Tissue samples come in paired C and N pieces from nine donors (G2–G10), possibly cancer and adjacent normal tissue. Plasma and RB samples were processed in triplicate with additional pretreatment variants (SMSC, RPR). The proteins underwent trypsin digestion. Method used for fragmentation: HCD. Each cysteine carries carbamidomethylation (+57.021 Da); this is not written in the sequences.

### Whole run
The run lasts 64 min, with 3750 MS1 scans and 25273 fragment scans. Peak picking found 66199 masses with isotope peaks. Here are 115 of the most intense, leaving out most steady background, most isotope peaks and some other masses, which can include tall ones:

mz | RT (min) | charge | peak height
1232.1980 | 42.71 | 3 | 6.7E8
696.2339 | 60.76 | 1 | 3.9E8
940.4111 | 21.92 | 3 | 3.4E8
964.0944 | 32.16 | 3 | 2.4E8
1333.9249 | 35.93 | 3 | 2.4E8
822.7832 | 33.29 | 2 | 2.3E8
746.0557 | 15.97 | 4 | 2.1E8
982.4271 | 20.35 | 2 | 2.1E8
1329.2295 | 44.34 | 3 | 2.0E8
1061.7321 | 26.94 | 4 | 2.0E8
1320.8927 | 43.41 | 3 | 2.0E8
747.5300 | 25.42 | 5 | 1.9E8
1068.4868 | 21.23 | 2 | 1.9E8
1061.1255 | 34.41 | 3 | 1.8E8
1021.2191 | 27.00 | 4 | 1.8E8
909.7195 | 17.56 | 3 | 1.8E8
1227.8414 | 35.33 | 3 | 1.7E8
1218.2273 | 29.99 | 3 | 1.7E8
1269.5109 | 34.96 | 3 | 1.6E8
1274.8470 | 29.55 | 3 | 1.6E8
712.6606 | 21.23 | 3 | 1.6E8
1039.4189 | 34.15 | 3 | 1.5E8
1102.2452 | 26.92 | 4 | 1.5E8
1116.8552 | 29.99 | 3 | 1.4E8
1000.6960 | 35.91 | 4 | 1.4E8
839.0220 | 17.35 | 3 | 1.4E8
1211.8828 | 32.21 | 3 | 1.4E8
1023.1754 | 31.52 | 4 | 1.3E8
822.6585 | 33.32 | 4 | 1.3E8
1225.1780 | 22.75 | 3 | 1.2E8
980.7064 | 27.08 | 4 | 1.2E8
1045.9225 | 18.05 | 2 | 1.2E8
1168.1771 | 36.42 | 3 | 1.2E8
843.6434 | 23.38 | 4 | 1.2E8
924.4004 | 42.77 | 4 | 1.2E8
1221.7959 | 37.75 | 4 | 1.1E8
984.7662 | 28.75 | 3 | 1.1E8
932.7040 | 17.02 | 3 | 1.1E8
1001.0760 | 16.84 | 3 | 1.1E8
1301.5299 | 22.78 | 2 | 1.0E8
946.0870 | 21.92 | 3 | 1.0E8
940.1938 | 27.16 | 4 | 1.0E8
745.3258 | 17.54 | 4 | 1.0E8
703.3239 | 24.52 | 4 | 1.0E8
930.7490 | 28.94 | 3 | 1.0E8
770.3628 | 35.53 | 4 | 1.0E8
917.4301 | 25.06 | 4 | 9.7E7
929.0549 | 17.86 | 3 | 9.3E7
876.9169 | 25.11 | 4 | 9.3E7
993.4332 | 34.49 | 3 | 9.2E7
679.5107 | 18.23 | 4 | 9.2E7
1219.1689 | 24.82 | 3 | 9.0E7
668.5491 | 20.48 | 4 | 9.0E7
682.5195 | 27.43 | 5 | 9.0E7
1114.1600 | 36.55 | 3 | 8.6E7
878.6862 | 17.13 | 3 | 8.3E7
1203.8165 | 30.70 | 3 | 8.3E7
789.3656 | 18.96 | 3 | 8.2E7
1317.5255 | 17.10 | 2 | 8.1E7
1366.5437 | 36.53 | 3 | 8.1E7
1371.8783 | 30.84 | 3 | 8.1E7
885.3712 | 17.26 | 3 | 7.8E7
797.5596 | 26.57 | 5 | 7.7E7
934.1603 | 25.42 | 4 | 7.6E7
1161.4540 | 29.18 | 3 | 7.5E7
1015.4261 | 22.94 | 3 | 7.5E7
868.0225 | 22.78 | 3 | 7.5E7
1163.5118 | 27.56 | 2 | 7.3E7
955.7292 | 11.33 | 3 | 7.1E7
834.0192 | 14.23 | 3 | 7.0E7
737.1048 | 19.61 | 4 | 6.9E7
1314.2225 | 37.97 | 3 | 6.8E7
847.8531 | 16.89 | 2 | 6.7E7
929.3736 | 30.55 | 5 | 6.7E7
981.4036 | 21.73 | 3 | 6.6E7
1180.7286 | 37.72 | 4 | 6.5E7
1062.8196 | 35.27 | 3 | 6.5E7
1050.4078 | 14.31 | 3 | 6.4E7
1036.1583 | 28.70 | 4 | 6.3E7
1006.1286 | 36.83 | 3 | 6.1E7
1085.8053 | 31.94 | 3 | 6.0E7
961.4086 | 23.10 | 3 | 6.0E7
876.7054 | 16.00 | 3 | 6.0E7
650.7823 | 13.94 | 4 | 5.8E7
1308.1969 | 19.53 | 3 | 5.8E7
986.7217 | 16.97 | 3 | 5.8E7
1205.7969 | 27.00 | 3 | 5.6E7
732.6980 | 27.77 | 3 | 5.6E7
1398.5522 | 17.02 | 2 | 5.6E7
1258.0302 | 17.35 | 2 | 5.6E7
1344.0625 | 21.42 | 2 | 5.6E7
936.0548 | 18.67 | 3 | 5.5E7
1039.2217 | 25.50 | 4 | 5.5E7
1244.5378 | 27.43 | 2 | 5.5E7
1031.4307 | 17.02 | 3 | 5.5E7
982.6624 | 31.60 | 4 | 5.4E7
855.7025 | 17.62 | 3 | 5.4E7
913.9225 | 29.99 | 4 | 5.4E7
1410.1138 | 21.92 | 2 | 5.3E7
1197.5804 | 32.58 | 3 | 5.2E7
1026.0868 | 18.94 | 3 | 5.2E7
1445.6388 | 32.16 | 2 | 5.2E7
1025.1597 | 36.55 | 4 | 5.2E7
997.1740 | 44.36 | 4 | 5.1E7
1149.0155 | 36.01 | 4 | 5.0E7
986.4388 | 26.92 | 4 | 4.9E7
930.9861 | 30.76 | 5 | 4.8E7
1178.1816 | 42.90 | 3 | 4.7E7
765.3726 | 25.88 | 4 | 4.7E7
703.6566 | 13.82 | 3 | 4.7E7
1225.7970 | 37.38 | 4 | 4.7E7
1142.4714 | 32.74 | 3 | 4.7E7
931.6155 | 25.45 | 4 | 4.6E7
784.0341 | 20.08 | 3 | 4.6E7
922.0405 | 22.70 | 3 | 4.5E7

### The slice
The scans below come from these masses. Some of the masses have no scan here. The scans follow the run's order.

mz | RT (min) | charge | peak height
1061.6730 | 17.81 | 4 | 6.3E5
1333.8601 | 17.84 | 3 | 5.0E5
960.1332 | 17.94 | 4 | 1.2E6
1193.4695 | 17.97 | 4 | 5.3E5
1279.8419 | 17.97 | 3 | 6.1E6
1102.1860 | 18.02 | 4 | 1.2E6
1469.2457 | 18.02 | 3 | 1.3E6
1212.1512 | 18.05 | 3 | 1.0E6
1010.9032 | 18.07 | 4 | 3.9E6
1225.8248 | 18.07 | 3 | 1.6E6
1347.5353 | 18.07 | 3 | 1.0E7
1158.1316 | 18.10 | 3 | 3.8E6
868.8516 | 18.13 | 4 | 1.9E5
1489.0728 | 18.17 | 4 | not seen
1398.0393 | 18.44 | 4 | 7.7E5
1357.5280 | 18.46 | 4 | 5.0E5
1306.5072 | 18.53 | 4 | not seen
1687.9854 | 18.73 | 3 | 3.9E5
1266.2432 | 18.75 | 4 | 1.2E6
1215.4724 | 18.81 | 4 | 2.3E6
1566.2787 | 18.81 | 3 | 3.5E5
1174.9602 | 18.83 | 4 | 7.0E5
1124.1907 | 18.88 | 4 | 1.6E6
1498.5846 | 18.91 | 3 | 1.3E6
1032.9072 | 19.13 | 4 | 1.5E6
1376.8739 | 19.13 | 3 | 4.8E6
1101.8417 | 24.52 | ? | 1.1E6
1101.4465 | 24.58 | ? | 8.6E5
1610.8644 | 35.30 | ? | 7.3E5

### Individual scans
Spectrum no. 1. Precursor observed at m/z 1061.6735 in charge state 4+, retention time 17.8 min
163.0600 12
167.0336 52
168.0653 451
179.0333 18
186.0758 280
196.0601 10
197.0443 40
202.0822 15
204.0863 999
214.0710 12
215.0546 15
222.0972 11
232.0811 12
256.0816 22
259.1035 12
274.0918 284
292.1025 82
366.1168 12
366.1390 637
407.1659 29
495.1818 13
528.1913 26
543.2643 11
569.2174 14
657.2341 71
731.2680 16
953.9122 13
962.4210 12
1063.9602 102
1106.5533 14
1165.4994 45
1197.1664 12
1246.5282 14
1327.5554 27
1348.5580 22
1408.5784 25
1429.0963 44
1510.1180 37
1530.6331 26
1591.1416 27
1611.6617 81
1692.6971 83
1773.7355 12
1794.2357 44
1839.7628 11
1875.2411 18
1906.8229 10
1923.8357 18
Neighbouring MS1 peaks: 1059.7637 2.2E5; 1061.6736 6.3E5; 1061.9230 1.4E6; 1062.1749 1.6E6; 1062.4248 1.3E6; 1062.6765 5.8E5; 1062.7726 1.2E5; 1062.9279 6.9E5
Fragment assignments: none made
Putative peptide: no reliable match

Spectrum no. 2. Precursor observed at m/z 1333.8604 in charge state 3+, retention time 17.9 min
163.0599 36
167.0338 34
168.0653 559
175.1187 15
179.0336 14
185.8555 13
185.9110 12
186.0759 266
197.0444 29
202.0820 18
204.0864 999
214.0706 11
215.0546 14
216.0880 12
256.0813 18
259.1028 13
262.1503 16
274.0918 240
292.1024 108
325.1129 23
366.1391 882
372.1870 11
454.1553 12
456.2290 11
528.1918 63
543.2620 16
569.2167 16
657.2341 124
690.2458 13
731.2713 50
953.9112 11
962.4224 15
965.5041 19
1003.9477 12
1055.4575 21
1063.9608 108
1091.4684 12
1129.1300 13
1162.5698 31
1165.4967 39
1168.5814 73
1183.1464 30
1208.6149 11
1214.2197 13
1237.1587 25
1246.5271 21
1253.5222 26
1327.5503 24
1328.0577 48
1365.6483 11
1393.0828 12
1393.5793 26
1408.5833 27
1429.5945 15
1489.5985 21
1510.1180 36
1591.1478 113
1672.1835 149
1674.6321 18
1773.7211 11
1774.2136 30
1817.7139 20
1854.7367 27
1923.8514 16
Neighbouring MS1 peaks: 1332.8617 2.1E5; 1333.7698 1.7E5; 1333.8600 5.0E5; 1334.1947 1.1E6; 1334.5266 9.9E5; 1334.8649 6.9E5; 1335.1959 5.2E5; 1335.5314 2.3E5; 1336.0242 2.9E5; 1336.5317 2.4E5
Fragment assignments: 175.1187 [y1 +R]; 262.1503 [y2 +S]; 456.2290 [y4 +GH]; 543.2620 [y5 +S]; 202.0820 [b2 +NS]; 259.1028 [b3 +G]; 372.1870 [b4 +L]; 168.0653 [ox HexNAc-2H2O]; 186.0759 [ox HexNAc-H2O]; 204.0864 [ox HexNAc]; 274.0918 [ox NeuAc-H2O]; 292.1024 [ox NeuAc]; 366.1391 [ox HexHexNAc]; 528.1918 [ox Hex2HexNAc]; 657.2341 [ox HexHexNAcNeuAc]; 962.4224 [Y0^2]; 1063.9608 [Y1^2]; 1165.4967 [Y2^2]; 1246.5271 [Y3^2]; 1327.5503 [Y4^2]; 1408.5833 [Y5^2]; 1328.0577 [Y4^2 M+1]
Putative peptide: NSGLYTCQAN[Glycan:HexNAc4Hex6NeuAc1]NSASGHSR
How sure: fairly confident, 90%

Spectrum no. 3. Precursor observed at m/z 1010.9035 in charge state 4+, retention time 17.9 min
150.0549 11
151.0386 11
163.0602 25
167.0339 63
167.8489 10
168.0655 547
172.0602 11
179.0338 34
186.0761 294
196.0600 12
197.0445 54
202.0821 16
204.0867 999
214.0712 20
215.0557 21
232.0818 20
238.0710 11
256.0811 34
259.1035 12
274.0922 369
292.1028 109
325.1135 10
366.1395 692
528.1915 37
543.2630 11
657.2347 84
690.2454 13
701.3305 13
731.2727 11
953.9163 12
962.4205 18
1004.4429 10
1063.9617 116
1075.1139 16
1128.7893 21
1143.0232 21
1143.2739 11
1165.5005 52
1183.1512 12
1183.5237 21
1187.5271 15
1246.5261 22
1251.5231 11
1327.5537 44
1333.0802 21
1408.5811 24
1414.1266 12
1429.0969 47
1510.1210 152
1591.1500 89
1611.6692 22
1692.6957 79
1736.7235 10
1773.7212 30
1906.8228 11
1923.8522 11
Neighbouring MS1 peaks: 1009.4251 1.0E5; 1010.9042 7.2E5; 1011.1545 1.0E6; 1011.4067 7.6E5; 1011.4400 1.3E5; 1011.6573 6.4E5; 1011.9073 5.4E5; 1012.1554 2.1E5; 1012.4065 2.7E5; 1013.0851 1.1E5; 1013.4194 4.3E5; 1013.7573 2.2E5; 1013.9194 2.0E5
Fragment assignments: 543.2630 [y5]; 701.3305 [y7 +SA]; 202.0821 [b2 +NS]; 259.1035 [b3 +G]; 168.0655 [ox HexNAc-2H2O]; 186.0761 [ox HexNAc-H2O]; 204.0867 [ox HexNAc]; 274.0922 [ox NeuAc-H2O]; 292.1028 [ox NeuAc]; 366.1395 [ox HexHexNAc]; 528.1915 [ox Hex2HexNAc]; 657.2347 [ox HexHexNAcNeuAc]; 962.4205 [Y0^2]; 1063.9617 [Y1^2]; 1165.5005 [Y2^2]; 1246.5261 [Y3^2]; 1327.5537 [Y4^2]; 1408.5811 [Y5^2]; 1923.8522 [Y0]
Putative peptide: NSGLYTCQAN[Glycan:HexNAc5Hex5NeuAc1]NSASGHSR
How sure: fairly confident, 90%

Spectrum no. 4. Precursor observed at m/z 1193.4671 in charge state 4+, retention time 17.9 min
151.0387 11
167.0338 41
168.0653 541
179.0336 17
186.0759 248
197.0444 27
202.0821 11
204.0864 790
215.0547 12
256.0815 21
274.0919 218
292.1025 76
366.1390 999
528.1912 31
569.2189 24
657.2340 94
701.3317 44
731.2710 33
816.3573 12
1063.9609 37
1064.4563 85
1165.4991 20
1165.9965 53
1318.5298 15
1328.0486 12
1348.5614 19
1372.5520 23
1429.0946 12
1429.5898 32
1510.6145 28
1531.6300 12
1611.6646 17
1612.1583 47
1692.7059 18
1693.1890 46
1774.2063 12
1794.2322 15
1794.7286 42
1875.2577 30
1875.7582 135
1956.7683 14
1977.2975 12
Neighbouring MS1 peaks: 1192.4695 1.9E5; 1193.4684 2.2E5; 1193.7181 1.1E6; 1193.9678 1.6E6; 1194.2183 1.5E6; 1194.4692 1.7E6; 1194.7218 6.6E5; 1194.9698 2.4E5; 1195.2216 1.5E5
Fragment assignments: none made
Putative peptide: unidentified

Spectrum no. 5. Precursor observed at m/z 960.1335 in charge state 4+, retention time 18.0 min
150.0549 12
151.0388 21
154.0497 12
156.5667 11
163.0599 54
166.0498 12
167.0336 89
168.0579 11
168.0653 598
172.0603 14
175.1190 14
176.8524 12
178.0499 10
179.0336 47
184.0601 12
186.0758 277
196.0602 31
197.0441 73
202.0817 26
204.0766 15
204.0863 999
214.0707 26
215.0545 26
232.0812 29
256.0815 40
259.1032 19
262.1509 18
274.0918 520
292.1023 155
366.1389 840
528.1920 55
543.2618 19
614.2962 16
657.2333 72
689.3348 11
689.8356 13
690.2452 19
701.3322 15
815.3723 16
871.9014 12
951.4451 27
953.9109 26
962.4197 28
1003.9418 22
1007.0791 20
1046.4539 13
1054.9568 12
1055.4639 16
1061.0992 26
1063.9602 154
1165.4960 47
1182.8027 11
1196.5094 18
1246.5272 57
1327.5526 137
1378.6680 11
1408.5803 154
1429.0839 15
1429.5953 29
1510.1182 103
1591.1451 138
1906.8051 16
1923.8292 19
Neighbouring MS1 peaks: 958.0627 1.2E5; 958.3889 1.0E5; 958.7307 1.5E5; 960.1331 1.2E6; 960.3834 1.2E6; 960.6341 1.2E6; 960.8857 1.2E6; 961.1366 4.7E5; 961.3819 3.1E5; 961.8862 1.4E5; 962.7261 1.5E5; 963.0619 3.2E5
Fragment assignments: 175.1190 [y1 +R]; 262.1509 [y2 +S]; 543.2618 [y5 +SGH]; 614.2962 [y6 +A]; 701.3322 [y7 +S]; 815.3723 [y8 +N]; 202.0817 [b2 +NS]; 259.1032 [b3 +G]; 168.0653 [ox HexNAc-2H2O]; 186.0758 [ox HexNAc-H2O]; 204.0863 [ox HexNAc]; 274.0918 [ox NeuAc-H2O]; 292.1023 [ox NeuAc]; 366.1389 [ox HexHexNAc]; 528.1920 [ox Hex2HexNAc]; 657.2333 [ox HexHexNAcNeuAc]; 962.4197 [Y0^2]; 1063.9602 [Y1^2]; 1165.4960 [Y2^2]; 1246.5272 [Y3^2]; 1327.5526 [Y4^2]; 1408.5803 [Y5^2]; 1923.8292 [Y0]
Putative peptide: NSGLYTCQAN[Glycan:HexNAc4Hex5NeuAc1]NSASGHSR
How sure: fairly confident, 90%

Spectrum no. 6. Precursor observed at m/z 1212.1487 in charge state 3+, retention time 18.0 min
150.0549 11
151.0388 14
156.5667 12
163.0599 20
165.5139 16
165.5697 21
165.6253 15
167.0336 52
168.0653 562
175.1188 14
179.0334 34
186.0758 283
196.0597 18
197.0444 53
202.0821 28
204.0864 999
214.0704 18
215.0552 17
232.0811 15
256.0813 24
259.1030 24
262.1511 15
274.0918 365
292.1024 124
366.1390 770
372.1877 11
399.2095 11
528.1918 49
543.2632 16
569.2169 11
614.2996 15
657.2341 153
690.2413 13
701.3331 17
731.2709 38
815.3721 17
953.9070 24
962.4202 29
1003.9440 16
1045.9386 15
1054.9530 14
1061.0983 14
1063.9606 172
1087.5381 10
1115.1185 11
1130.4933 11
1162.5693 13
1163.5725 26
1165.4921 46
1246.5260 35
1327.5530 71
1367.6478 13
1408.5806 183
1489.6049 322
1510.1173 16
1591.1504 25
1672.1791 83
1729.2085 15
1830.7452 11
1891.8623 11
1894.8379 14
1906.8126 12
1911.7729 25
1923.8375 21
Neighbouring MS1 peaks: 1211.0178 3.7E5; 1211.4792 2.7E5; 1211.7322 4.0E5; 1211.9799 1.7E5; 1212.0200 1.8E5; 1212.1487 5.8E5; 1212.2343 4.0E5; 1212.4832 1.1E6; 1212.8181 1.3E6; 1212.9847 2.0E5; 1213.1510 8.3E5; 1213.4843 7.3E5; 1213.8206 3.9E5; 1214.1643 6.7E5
Fragment assignments: 175.1188 [y1 +R]; 262.1511 [y2 +S]; 399.2095 [y3 +H]; 543.2632 [y5 +SG]; 614.2996 [y6 +A]; 701.3331 [y7 +S]; 815.3721 [y8 +N]; 202.0821 [b2 +NS]; 259.1030 [b3 +G]; 372.1877 [b4 +L]; 168.0653 [ox HexNAc-2H2O]; 186.0758 [ox HexNAc-H2O]; 204.0864 [ox HexNAc]; 274.0918 [ox NeuAc-H2O]; 292.1024 [ox NeuAc]; 366.1390 [ox HexHexNAc]; 528.1918 [ox Hex2HexNAc]; 657.2341 [ox HexHexNAcNeuAc]; 962.4202 [Y0^2]; 1063.9606 [Y1^2]; 1165.4921 [Y2^2]; 1246.5260 [Y3^2]; 1327.5530 [Y4^2]; 1408.5806 [Y5^2]; 1923.8375 [Y0]
Putative peptide: NSGLYTCQAN[Glycan:HexNAc3Hex5NeuAc1]NSASGHSR
How sure: fairly confident, 90%

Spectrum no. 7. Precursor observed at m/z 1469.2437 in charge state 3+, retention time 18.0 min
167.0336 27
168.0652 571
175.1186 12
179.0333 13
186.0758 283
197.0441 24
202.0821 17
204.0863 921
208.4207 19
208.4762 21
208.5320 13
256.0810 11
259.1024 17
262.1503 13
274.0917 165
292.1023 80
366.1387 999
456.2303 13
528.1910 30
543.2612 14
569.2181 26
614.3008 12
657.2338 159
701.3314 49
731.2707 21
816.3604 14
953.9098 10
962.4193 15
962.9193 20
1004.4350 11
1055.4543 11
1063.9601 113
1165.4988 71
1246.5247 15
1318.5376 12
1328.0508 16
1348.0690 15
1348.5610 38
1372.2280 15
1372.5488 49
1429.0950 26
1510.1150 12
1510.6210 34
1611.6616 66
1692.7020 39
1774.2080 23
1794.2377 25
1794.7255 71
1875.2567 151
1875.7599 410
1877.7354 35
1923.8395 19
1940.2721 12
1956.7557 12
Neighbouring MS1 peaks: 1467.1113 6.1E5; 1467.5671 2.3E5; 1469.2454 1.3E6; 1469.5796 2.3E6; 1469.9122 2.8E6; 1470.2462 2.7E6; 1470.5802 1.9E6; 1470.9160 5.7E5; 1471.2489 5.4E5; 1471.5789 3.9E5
Fragment assignments: 175.1186 [y1 +R]; 262.1503 [y2 +S]; 456.2303 [y4 +GH]; 543.2612 [y5 +S]; 614.3008 [y6 +A]; 701.3314 [y7 +S]; 202.0821 [b2 +NS]; 259.1024 [b3 +G]; 168.0652 [ox HexNAc-2H2O]; 186.0758 [ox HexNAc-H2O]; 204.0863 [ox HexNAc]; 274.0917 [ox NeuAc-H2O]; 292.1023 [ox NeuAc]; 366.1387 [ox HexHexNAc]; 528.1910 [ox Hex2HexNAc]; 657.2338 [ox HexHexNAcNeuAc]; 962.4193 [Y0^2]; 1063.9601 [Y1^2]; 1165.4988 [Y2^2]; 1246.5247 [Y3^2]; 1923.8395 [Y0]; 962.9193 [Y0^2 M+1]
Putative peptide: NSGLYTCQAN[Glycan:HexNAc6Hex6NeuAc1]NSASGHSR
How sure: fairly confident, 90%

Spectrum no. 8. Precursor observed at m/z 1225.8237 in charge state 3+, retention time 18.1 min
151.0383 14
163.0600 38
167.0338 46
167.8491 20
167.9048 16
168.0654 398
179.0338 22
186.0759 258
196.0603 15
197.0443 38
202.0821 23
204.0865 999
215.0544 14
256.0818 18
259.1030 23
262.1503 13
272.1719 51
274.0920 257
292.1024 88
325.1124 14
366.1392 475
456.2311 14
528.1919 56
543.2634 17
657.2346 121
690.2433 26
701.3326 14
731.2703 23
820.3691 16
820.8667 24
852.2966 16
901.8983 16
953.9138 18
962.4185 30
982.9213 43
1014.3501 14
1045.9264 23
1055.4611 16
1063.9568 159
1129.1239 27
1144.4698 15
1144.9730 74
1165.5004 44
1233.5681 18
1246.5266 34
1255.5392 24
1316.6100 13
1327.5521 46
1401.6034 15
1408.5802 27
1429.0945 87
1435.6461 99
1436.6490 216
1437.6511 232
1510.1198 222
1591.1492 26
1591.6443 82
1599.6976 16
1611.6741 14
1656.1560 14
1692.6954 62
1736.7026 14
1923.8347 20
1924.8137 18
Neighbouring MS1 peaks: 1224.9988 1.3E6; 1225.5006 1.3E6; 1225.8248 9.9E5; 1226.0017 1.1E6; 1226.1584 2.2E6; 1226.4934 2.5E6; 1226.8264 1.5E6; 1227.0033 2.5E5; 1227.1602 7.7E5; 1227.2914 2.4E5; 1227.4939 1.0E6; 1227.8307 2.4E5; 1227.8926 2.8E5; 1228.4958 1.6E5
Fragment assignments: 262.1503 [y2 +SR]; 456.2311 [y4 +GH]; 543.2634 [y5 +S]; 701.3326 [y7 +SA]; 202.0821 [b2 +NS]; 259.1030 [b3 +G]; 168.0654 [ox HexNAc-2H2O]; 186.0759 [ox HexNAc-H2O]; 204.0865 [ox HexNAc]; 274.0920 [ox NeuAc-H2O]; 292.1024 [ox NeuAc]; 366.1392 [ox HexHexNAc]; 528.1919 [ox Hex2HexNAc]; 657.2346 [ox HexHexNAcNeuAc]; 962.4185 [Y0^2]; 1063.9568 [Y1^2]; 1165.5004 [Y2^2]; 1246.5266 [Y3^2]; 1327.5521 [Y4^2]; 1408.5802 [Y5^2]; 1923.8347 [Y0]
Putative peptide: NSGLYTCQAN[Glycan:HexNAc4Hex4NeuAc1]NSASGHSR
How sure: fairly confident, 90%

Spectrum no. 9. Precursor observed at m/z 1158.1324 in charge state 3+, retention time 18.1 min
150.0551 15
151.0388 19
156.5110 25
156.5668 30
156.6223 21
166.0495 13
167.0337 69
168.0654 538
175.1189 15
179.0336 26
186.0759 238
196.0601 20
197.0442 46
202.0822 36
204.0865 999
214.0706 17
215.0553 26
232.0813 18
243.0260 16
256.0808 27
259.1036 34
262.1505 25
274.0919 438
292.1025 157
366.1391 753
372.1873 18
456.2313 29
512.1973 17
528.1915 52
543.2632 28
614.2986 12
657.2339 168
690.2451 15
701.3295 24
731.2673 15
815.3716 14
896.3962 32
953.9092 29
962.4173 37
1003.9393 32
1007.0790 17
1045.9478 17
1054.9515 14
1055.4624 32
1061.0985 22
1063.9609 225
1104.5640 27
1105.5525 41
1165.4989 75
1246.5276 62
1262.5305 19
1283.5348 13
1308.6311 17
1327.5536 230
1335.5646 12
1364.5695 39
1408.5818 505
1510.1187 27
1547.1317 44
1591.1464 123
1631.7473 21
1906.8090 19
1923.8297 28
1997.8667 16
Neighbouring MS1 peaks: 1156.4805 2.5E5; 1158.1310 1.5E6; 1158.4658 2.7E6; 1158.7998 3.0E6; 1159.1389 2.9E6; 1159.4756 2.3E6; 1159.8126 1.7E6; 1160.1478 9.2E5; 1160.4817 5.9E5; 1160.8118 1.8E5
Fragment assignments: 175.1189 [y1 +R]; 262.1505 [y2 +S]; 456.2313 [y4 +GH]; 543.2632 [y5 +S]; 614.2986 [y6 +A]; 701.3295 [y7 +S]; 815.3716 [y8 +N]; 202.0822 [b2 +NS]; 259.1036 [b3 +G]; 372.1873 [b4 +L]; 896.3962 [y17-H2O^2]; 168.0654 [ox HexNAc-2H2O]; 186.0759 [ox HexNAc-H2O]; 204.0865 [ox HexNAc]; 274.0919 [ox NeuAc-H2O]; 292.1025 [ox NeuAc]; 366.1391 [ox HexHexNAc]; 528.1915 [ox Hex2HexNAc]; 657.2339 [ox HexHexNAcNeuAc]; 962.4173 [Y0^2]; 1063.9609 [Y1^2]; 1165.4989 [Y2^2]; 1246.5276 [Y3^2]; 1327.5536 [Y4^2]; 1408.5818 [Y5^2]; 1923.8297 [Y0]
Putative peptide: NSGLYTCQANNSASGHSR plus an N-glycan near 1549 Da; its composition is open
How sure: fairly confident, 90%

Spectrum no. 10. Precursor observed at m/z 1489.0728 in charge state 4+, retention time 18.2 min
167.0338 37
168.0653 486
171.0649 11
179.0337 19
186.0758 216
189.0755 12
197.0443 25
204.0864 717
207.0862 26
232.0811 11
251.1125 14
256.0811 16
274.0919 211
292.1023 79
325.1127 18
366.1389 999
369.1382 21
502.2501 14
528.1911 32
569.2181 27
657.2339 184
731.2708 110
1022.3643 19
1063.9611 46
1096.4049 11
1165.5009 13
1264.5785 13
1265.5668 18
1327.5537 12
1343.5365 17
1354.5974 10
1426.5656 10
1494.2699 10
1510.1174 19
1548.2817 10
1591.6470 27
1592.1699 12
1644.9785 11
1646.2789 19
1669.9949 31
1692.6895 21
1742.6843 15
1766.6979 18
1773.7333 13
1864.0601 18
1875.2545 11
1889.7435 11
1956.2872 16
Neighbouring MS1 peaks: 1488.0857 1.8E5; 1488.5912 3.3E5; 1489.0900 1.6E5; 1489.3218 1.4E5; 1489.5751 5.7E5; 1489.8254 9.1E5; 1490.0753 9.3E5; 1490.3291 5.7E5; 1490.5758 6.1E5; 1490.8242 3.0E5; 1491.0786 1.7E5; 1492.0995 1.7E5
Fragment assignments: none made
Putative peptide: unknown

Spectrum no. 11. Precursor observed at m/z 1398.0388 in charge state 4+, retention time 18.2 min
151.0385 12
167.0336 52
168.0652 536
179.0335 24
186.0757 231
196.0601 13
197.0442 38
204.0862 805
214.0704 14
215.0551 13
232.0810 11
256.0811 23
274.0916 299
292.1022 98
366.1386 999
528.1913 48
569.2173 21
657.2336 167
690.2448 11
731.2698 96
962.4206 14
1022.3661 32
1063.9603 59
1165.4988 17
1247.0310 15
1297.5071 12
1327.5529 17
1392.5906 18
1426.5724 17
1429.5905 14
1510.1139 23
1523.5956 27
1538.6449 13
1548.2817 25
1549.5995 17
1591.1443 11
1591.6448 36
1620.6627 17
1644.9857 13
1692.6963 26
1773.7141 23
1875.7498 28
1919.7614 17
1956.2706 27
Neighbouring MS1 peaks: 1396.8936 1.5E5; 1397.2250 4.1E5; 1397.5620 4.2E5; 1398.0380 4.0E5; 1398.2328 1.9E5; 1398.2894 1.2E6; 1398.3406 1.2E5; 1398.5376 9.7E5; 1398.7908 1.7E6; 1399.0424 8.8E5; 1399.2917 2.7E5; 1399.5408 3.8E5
Fragment assignments: none made
Putative peptide: no peptide assigned

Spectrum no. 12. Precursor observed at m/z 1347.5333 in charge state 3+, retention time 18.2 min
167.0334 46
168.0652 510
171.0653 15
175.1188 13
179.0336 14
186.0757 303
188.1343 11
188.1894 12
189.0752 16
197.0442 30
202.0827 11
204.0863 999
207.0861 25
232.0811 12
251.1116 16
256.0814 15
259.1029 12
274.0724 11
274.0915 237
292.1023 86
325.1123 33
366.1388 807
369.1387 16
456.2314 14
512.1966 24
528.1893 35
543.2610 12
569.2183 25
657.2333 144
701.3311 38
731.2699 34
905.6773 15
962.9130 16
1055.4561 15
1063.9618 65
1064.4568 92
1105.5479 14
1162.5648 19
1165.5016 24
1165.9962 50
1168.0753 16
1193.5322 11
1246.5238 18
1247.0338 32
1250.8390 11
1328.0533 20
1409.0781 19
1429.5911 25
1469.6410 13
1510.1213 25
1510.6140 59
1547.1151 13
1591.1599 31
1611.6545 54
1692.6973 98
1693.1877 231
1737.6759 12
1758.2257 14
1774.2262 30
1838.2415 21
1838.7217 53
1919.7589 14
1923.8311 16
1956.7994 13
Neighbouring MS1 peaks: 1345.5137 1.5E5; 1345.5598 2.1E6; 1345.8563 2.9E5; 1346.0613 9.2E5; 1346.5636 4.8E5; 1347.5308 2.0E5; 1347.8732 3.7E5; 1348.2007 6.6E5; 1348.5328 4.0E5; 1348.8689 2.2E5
Fragment assignments: 175.1188 [y1 +R]; 456.2314 [y4 +GHS]; 543.2610 [y5 +S]; 701.3311 [y7 +SA]; 202.0827 [b2 +NS]; 259.1029 [b3 +G]; 168.0652 [ox HexNAc-2H2O]; 186.0757 [ox HexNAc-H2O]; 204.0863 [ox HexNAc]; 274.0915 [ox NeuAc-H2O]; 292.1023 [ox NeuAc]; 366.1388 [ox HexHexNAc]; 528.1893 [ox Hex2HexNAc]; 657.2333 [ox HexHexNAcNeuAc]; 1063.9618 [Y1^2]; 1165.5016 [Y2^2]; 1246.5238 [Y3^2]; 1923.8311 [Y0]; 1064.4568 [Y1^2 M+1]; 1165.9962 [Y2^2 M+1]; 1247.0338 [Y3^2 M+1]
Putative peptide: NSGLYTCQANNSASGHSR with an N-glycan of about 2117 Da, composition not settled
How sure: fairly confident, 90%

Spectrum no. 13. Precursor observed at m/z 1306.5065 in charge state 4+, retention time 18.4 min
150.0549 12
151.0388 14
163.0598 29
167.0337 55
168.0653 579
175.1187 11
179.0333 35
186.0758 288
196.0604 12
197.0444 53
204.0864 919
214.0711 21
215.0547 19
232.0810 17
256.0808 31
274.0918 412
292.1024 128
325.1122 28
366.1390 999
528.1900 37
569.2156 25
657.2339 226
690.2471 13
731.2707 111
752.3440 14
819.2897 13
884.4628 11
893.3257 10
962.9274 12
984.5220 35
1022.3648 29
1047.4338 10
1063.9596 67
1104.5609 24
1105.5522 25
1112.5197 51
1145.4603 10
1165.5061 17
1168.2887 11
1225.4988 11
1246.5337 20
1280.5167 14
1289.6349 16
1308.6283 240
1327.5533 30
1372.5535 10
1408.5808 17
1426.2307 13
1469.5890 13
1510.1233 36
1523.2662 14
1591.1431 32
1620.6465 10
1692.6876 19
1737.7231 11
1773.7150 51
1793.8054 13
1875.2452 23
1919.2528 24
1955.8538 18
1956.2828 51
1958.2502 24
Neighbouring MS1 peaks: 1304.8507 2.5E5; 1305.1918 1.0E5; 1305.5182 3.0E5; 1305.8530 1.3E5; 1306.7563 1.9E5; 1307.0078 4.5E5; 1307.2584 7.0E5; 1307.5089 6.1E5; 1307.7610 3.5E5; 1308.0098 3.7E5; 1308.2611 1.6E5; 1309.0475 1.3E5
Fragment assignments: none made
Putative peptide: no confident match

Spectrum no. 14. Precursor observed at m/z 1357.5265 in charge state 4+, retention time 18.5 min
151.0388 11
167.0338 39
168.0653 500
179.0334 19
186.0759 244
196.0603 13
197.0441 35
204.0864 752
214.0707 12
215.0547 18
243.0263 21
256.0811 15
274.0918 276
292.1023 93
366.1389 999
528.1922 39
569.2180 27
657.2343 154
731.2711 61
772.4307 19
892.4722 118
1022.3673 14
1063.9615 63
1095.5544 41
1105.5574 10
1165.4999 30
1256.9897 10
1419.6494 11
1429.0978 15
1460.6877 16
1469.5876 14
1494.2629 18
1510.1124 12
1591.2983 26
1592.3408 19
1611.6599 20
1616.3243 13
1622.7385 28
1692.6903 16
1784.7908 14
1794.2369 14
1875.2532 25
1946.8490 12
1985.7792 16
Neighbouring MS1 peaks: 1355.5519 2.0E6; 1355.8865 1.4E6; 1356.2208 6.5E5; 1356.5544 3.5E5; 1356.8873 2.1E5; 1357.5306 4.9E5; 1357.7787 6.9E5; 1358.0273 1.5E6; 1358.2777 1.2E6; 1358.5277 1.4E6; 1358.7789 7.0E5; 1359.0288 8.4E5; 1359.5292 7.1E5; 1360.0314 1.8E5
Fragment assignments: none made
Putative peptide: not identified

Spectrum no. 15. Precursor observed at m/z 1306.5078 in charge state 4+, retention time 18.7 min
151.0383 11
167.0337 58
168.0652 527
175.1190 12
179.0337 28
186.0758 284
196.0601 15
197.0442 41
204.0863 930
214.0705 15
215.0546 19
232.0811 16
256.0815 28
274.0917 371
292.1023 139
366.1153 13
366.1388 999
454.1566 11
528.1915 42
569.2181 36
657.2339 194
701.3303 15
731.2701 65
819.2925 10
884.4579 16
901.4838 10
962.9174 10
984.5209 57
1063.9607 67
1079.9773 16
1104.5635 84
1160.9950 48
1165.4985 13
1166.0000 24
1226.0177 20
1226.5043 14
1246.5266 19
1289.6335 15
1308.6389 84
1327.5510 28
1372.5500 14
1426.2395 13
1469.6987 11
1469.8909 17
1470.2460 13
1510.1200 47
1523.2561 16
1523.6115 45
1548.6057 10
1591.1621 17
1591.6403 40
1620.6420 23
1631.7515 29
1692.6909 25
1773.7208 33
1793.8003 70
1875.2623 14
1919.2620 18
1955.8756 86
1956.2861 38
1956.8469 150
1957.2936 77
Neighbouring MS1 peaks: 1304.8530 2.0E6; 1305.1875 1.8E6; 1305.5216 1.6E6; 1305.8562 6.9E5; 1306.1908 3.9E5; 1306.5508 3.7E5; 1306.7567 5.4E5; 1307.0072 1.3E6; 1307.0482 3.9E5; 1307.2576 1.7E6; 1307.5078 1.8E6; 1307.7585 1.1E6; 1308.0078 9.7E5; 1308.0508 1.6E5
Fragment assignments: none made
Putative peptide: no confident match

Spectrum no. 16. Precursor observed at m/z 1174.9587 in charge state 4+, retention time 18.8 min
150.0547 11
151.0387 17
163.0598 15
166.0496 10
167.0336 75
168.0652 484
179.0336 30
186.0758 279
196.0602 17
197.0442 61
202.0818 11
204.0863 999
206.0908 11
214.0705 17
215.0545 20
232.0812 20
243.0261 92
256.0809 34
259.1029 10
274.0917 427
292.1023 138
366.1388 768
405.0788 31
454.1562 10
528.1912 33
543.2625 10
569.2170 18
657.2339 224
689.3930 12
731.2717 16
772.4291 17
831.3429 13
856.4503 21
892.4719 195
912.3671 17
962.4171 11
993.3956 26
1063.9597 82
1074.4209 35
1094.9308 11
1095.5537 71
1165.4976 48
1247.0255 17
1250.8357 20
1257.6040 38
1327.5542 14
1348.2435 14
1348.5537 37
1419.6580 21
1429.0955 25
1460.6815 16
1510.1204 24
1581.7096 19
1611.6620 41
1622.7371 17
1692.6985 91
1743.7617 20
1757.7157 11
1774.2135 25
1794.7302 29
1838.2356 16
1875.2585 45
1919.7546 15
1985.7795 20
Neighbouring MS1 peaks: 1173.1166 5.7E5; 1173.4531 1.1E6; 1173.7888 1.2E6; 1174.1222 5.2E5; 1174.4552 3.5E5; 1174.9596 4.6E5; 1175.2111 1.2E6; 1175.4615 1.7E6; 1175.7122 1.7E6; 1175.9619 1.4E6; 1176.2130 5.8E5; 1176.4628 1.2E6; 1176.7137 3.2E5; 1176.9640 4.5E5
Fragment assignments: none made
Putative peptide: unknown

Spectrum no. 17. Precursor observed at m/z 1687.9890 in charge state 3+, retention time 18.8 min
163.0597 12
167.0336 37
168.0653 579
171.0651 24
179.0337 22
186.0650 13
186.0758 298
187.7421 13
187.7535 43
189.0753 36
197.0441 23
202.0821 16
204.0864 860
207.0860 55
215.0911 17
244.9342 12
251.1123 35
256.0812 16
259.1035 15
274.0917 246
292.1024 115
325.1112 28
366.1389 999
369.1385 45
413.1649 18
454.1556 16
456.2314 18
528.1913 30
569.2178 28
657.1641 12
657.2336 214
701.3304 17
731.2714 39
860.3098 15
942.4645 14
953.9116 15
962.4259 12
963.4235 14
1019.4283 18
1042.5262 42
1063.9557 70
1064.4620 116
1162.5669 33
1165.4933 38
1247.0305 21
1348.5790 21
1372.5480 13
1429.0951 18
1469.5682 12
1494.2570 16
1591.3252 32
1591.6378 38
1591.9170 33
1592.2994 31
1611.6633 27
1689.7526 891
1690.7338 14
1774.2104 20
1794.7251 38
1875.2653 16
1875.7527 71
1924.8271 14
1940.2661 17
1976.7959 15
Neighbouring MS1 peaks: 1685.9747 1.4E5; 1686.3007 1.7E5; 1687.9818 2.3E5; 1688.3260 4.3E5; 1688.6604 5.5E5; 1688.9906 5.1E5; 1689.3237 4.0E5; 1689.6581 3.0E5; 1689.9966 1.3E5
Fragment assignments: 456.2314 [y4]; 701.3304 [y7 +SAS]; 202.0821 [b2 +NS]; 259.1035 [b3 +G]; 1372.5480 [y13-NH3]; 168.0653 [ox HexNAc-2H2O]; 186.0758 [ox HexNAc-H2O]; 204.0864 [ox HexNAc]; 274.0917 [ox NeuAc-H2O]; 292.1024 [ox NeuAc]; 366.1389 [ox HexHexNAc]; 528.1913 [ox Hex2HexNAc]; 657.2336 [ox HexHexNAcNeuAc]; 962.4259 [Y0^2]; 1063.9557 [Y1^2]; 1165.4933 [Y2^2]; 1064.4620 [Y1^2 M+1]
Putative peptide: NSGLYTCQAN[Glycan:HexNAc7Hex7NeuAc2]NSASGHSR
How sure: fairly confident, 90%

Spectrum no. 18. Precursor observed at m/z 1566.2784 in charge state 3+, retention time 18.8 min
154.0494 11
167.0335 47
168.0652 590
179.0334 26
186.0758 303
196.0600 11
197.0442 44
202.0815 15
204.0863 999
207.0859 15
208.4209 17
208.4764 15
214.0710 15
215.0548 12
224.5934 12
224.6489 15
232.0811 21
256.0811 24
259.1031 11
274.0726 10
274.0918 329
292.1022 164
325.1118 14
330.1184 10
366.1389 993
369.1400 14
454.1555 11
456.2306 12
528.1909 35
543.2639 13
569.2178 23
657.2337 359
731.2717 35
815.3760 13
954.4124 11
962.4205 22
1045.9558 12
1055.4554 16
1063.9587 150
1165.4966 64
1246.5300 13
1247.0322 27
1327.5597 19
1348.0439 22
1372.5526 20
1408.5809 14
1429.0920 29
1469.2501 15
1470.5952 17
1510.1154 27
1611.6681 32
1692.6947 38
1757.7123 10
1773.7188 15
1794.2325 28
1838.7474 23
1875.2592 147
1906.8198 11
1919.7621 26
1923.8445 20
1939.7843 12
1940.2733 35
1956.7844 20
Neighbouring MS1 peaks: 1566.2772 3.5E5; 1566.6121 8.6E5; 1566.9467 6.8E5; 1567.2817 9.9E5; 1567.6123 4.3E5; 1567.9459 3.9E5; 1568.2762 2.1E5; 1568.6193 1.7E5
Fragment assignments: 456.2306 [y4]; 543.2639 [y5 +S]; 815.3760 [y8 +NSA]; 202.0815 [b2 +NS]; 259.1031 [b3 +G]; 1372.5526 [y13-NH3]; 168.0652 [ox HexNAc-2H2O]; 186.0758 [ox HexNAc-H2O]; 204.0863 [ox HexNAc]; 274.0918 [ox NeuAc-H2O]; 292.1022 [ox NeuAc]; 366.1389 [ox HexHexNAc]; 528.1909 [ox Hex2HexNAc]; 657.2337 [ox HexHexNAcNeuAc]; 962.4205 [Y0^2]; 1063.9587 [Y1^2]; 1165.4966 [Y2^2]; 1246.5300 [Y3^2]; 1327.5597 [Y4^2]; 1408.5809 [Y5^2]; 1923.8445 [Y0]; 1247.0322 [Y3^2 M+1]
Putative peptide: NSGLYTCQAN[Glycan:HexNAc6Hex6NeuAc2]NSASGHSR
How sure: fairly confident, 90%

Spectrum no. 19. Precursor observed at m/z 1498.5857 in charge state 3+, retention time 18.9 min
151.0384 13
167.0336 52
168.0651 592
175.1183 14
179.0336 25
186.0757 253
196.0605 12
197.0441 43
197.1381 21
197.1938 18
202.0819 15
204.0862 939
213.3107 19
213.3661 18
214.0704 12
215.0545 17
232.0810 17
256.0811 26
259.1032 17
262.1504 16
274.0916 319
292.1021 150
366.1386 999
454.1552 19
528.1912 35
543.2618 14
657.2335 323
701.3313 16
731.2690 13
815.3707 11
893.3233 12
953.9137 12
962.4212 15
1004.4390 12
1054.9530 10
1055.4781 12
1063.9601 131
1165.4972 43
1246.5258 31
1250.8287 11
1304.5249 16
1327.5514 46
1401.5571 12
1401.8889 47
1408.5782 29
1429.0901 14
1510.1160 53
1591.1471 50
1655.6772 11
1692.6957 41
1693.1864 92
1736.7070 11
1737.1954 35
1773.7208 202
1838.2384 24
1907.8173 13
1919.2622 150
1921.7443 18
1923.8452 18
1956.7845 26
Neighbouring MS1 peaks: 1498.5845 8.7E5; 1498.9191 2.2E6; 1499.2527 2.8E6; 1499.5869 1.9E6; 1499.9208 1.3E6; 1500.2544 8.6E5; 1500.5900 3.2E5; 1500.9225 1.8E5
Fragment assignments: 175.1183 [y1 +R]; 262.1504 [y2 +S]; 543.2618 [y5 +SGH]; 701.3313 [y7 +SA]; 815.3707 [y8 +N]; 202.0819 [b2 +NS]; 259.1032 [b3 +G]; 168.0651 [ox HexNAc-2H2O]; 186.0757 [ox HexNAc-H2O]; 204.0862 [ox HexNAc]; 274.0916 [ox NeuAc-H2O]; 292.1021 [ox NeuAc]; 366.1386 [ox HexHexNAc]; 528.1912 [ox Hex2HexNAc]; 657.2335 [ox HexHexNAcNeuAc]; 962.4212 [Y0^2]; 1063.9601 [Y1^2]; 1165.4972 [Y2^2]; 1246.5258 [Y3^2]; 1327.5514 [Y4^2]; 1408.5782 [Y5^2]; 1923.8452 [Y0]
Putative peptide: NSGLYTCQAN[Glycan:HexNAc5Hex6NeuAc2]NSASGHSR
How sure: fairly confident, 90%

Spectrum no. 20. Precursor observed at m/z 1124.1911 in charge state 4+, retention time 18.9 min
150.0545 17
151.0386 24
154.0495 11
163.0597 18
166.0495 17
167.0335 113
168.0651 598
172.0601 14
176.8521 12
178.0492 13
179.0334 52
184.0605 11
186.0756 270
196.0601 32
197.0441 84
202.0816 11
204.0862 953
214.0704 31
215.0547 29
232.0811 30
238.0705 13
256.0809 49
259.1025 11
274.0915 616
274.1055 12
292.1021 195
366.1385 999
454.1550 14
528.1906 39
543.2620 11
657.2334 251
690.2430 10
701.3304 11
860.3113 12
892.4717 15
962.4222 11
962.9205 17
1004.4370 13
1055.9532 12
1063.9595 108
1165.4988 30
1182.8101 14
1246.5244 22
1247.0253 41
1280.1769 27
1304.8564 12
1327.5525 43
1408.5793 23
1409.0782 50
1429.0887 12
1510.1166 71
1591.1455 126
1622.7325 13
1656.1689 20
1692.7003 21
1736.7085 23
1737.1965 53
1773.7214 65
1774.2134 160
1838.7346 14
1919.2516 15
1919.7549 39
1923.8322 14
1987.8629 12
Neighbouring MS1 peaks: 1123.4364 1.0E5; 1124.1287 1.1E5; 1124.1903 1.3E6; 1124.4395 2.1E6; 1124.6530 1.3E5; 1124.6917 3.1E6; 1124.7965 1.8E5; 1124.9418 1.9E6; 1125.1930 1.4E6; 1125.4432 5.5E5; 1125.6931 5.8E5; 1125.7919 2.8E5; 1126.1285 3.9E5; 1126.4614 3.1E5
Fragment assignments: 543.2620 [y5]; 701.3304 [y7 +SA]; 202.0816 [b2 +NS]; 259.1025 [b3 +G]; 168.0651 [ox HexNAc-2H2O]; 186.0756 [ox HexNAc-H2O]; 204.0862 [ox HexNAc]; 274.0915 [ox NeuAc-H2O]; 292.1021 [ox NeuAc]; 366.1385 [ox HexHexNAc]; 528.1906 [ox Hex2HexNAc]; 657.2334 [ox HexHexNAcNeuAc]; 962.4222 [Y0^2]; 1063.9595 [Y1^2]; 1165.4988 [Y2^2]; 1246.5244 [Y3^2]; 1327.5525 [Y4^2]; 1408.5793 [Y5^2]; 1923.8322 [Y0]; 962.9205 [Y0^2 M+1]; 1247.0253 [Y3^2 M+1]; 1409.0782 [Y5^2 M+1]
Putative peptide: NSGLYTCQAN[Glycan:HexNAc5Hex6NeuAc2]NSASGHSR
How sure: fairly confident, 90%

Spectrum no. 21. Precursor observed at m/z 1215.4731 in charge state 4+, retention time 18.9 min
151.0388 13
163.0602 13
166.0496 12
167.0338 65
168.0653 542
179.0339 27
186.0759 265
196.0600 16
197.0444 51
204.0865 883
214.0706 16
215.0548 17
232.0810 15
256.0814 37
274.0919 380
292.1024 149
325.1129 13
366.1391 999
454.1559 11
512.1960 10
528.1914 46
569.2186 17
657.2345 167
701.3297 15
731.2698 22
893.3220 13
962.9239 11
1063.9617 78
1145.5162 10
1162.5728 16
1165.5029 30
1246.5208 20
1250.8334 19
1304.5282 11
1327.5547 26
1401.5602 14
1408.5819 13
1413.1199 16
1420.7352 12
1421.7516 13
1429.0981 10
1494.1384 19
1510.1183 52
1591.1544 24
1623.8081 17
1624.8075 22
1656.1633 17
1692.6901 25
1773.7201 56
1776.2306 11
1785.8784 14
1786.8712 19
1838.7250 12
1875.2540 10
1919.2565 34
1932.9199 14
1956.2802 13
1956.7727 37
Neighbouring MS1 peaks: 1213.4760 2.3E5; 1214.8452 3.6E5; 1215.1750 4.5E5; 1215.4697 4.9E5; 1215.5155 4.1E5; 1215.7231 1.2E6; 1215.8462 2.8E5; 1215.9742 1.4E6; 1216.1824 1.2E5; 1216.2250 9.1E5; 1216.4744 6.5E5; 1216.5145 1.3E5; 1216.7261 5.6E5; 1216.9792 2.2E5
Fragment assignments: none made
Putative peptide: no peptide assigned

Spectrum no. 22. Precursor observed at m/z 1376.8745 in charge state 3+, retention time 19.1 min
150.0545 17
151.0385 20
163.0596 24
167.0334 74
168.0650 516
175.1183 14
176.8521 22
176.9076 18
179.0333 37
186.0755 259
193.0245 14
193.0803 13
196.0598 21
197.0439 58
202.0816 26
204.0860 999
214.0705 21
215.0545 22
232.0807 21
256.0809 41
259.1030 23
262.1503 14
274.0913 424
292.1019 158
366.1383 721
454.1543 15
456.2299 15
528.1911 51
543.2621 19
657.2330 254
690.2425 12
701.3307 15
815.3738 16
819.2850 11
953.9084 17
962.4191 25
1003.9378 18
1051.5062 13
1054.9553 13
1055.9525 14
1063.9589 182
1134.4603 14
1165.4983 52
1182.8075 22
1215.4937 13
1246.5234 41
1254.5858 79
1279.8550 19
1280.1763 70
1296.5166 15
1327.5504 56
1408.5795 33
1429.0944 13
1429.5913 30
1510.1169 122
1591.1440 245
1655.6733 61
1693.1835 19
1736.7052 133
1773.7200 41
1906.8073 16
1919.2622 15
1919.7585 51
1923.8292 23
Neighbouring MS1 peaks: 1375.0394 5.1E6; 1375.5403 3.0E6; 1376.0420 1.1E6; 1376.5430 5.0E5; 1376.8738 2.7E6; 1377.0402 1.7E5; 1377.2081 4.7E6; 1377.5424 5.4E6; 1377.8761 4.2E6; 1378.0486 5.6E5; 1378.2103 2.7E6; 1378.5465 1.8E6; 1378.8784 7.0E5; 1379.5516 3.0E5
Fragment assignments: 175.1183 [y1 +R]; 262.1503 [y2 +S]; 456.2299 [y4 +GH]; 543.2621 [y5 +S]; 701.3307 [y7 +SA]; 815.3738 [y8 +N]; 202.0816 [b2 +NS]; 259.1030 [b3 +G]; 168.0650 [ox HexNAc-2H2O]; 186.0755 [ox HexNAc-H2O]; 204.0860 [ox HexNAc]; 274.0913 [ox NeuAc-H2O]; 292.1019 [ox NeuAc]; 366.1383 [ox HexHexNAc]; 528.1911 [ox Hex2HexNAc]; 657.2330 [ox HexHexNAcNeuAc]; 962.4191 [Y0^2]; 1063.9589 [Y1^2]; 1165.4983 [Y2^2]; 1246.5234 [Y3^2]; 1327.5504 [Y4^2]; 1408.5795 [Y5^2]; 1923.8292 [Y0]
Putative peptide: NSGLYTCQAN[Glycan:HexNAc4Hex5NeuAc2]NSASGHSR
How sure: fairly confident, 90%

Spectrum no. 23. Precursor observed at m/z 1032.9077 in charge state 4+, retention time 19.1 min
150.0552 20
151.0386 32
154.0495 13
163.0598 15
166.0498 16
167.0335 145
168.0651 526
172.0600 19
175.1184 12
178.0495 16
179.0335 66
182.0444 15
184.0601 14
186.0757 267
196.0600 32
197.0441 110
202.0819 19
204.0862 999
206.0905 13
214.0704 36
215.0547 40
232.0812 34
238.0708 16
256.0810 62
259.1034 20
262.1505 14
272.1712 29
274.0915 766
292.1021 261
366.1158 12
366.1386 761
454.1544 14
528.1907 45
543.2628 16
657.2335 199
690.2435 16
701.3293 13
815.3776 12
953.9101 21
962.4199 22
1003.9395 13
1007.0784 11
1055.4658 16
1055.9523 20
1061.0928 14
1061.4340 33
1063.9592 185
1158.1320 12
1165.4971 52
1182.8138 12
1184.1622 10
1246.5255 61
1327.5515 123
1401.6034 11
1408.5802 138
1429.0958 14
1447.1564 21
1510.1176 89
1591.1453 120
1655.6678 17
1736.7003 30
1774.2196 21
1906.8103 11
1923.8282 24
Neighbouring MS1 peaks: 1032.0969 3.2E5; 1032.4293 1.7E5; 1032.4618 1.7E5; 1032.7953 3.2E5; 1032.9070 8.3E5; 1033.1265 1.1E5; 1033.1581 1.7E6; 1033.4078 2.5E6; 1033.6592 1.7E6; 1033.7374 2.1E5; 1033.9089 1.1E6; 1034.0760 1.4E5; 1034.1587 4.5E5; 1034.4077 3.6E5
Fragment assignments: 175.1184 [y1 +R]; 262.1505 [y2 +S]; 543.2628 [y5 +SGH]; 701.3293 [y7 +SA]; 815.3776 [y8 +N]; 202.0819 [b2 +NS]; 259.1034 [b3 +G]; 168.0651 [ox HexNAc-2H2O]; 186.0757 [ox HexNAc-H2O]; 204.0862 [ox HexNAc]; 274.0915 [ox NeuAc-H2O]; 292.1021 [ox NeuAc]; 366.1386 [ox HexHexNAc]; 528.1907 [ox Hex2HexNAc]; 657.2335 [ox HexHexNAcNeuAc]; 962.4199 [Y0^2]; 1063.9592 [Y1^2]; 1165.4971 [Y2^2]; 1246.5255 [Y3^2]; 1327.5515 [Y4^2]; 1408.5802 [Y5^2]; 1923.8282 [Y0]
Putative peptide: NSGLYTCQAN[Glycan:HexNAc4Hex5NeuAc2]NSASGHSR
How sure: fairly confident, 90%

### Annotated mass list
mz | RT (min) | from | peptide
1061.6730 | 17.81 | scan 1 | unknown
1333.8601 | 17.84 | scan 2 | NSGLYTCQAN[Glycan:HexNAc4Hex6NeuAc1]NSASGHSR
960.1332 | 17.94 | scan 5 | NSGLYTCQAN[Glycan:HexNAc4Hex5NeuAc1]NSASGHSR
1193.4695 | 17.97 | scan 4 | unknown
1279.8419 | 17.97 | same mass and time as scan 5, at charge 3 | NSGLYTCQAN[Glycan:HexNAc4Hex5NeuAc1]NSASGHSR
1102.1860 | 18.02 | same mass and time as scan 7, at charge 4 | NSGLYTCQAN[Glycan:HexNAc6Hex6NeuAc1]NSASGHSR
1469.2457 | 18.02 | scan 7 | NSGLYTCQAN[Glycan:HexNAc6Hex6NeuAc1]NSASGHSR
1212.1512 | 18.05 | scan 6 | NSGLYTCQAN[Glycan:HexNAc3Hex5NeuAc1]NSASGHSR
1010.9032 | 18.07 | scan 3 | NSGLYTCQAN[Glycan:HexNAc5Hex5NeuAc1]NSASGHSR
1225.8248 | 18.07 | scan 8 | NSGLYTCQAN[Glycan:HexNAc4Hex4NeuAc1]NSASGHSR
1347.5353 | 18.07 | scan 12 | NSGLYTCQANNSASGHSR carrying about 2117 Da of N-glycan of unsettled composition
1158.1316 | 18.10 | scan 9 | NSGLYTCQANNSASGHSR plus an N-glycan near 1549 Da; its composition is open
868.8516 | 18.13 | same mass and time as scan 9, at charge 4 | NSGLYTCQANNSASGHSR carrying about 1549 Da of N-glycan of unsettled composition
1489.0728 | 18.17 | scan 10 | unknown
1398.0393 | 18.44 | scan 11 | unknown
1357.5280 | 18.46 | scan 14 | unknown
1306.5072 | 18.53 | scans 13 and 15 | unknown
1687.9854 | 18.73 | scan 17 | NSGLYTCQAN[Glycan:HexNAc7Hex7NeuAc2]NSASGHSR
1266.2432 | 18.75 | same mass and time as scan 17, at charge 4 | NSGLYTCQAN[Glycan:HexNAc7Hex7NeuAc2]NSASGHSR
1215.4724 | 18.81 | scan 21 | unknown
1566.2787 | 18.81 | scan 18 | NSGLYTCQAN[Glycan:HexNAc6Hex6NeuAc2]NSASGHSR
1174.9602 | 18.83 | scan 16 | unknown
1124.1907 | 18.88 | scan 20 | NSGLYTCQAN[Glycan:HexNAc5Hex6NeuAc2]NSASGHSR
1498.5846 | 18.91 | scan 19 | NSGLYTCQAN[Glycan:HexNAc5Hex6NeuAc2]NSASGHSR
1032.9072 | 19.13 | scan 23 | NSGLYTCQAN[Glycan:HexNAc4Hex5NeuAc2]NSASGHSR
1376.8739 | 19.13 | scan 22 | NSGLYTCQAN[Glycan:HexNAc4Hex5NeuAc2]NSASGHSR
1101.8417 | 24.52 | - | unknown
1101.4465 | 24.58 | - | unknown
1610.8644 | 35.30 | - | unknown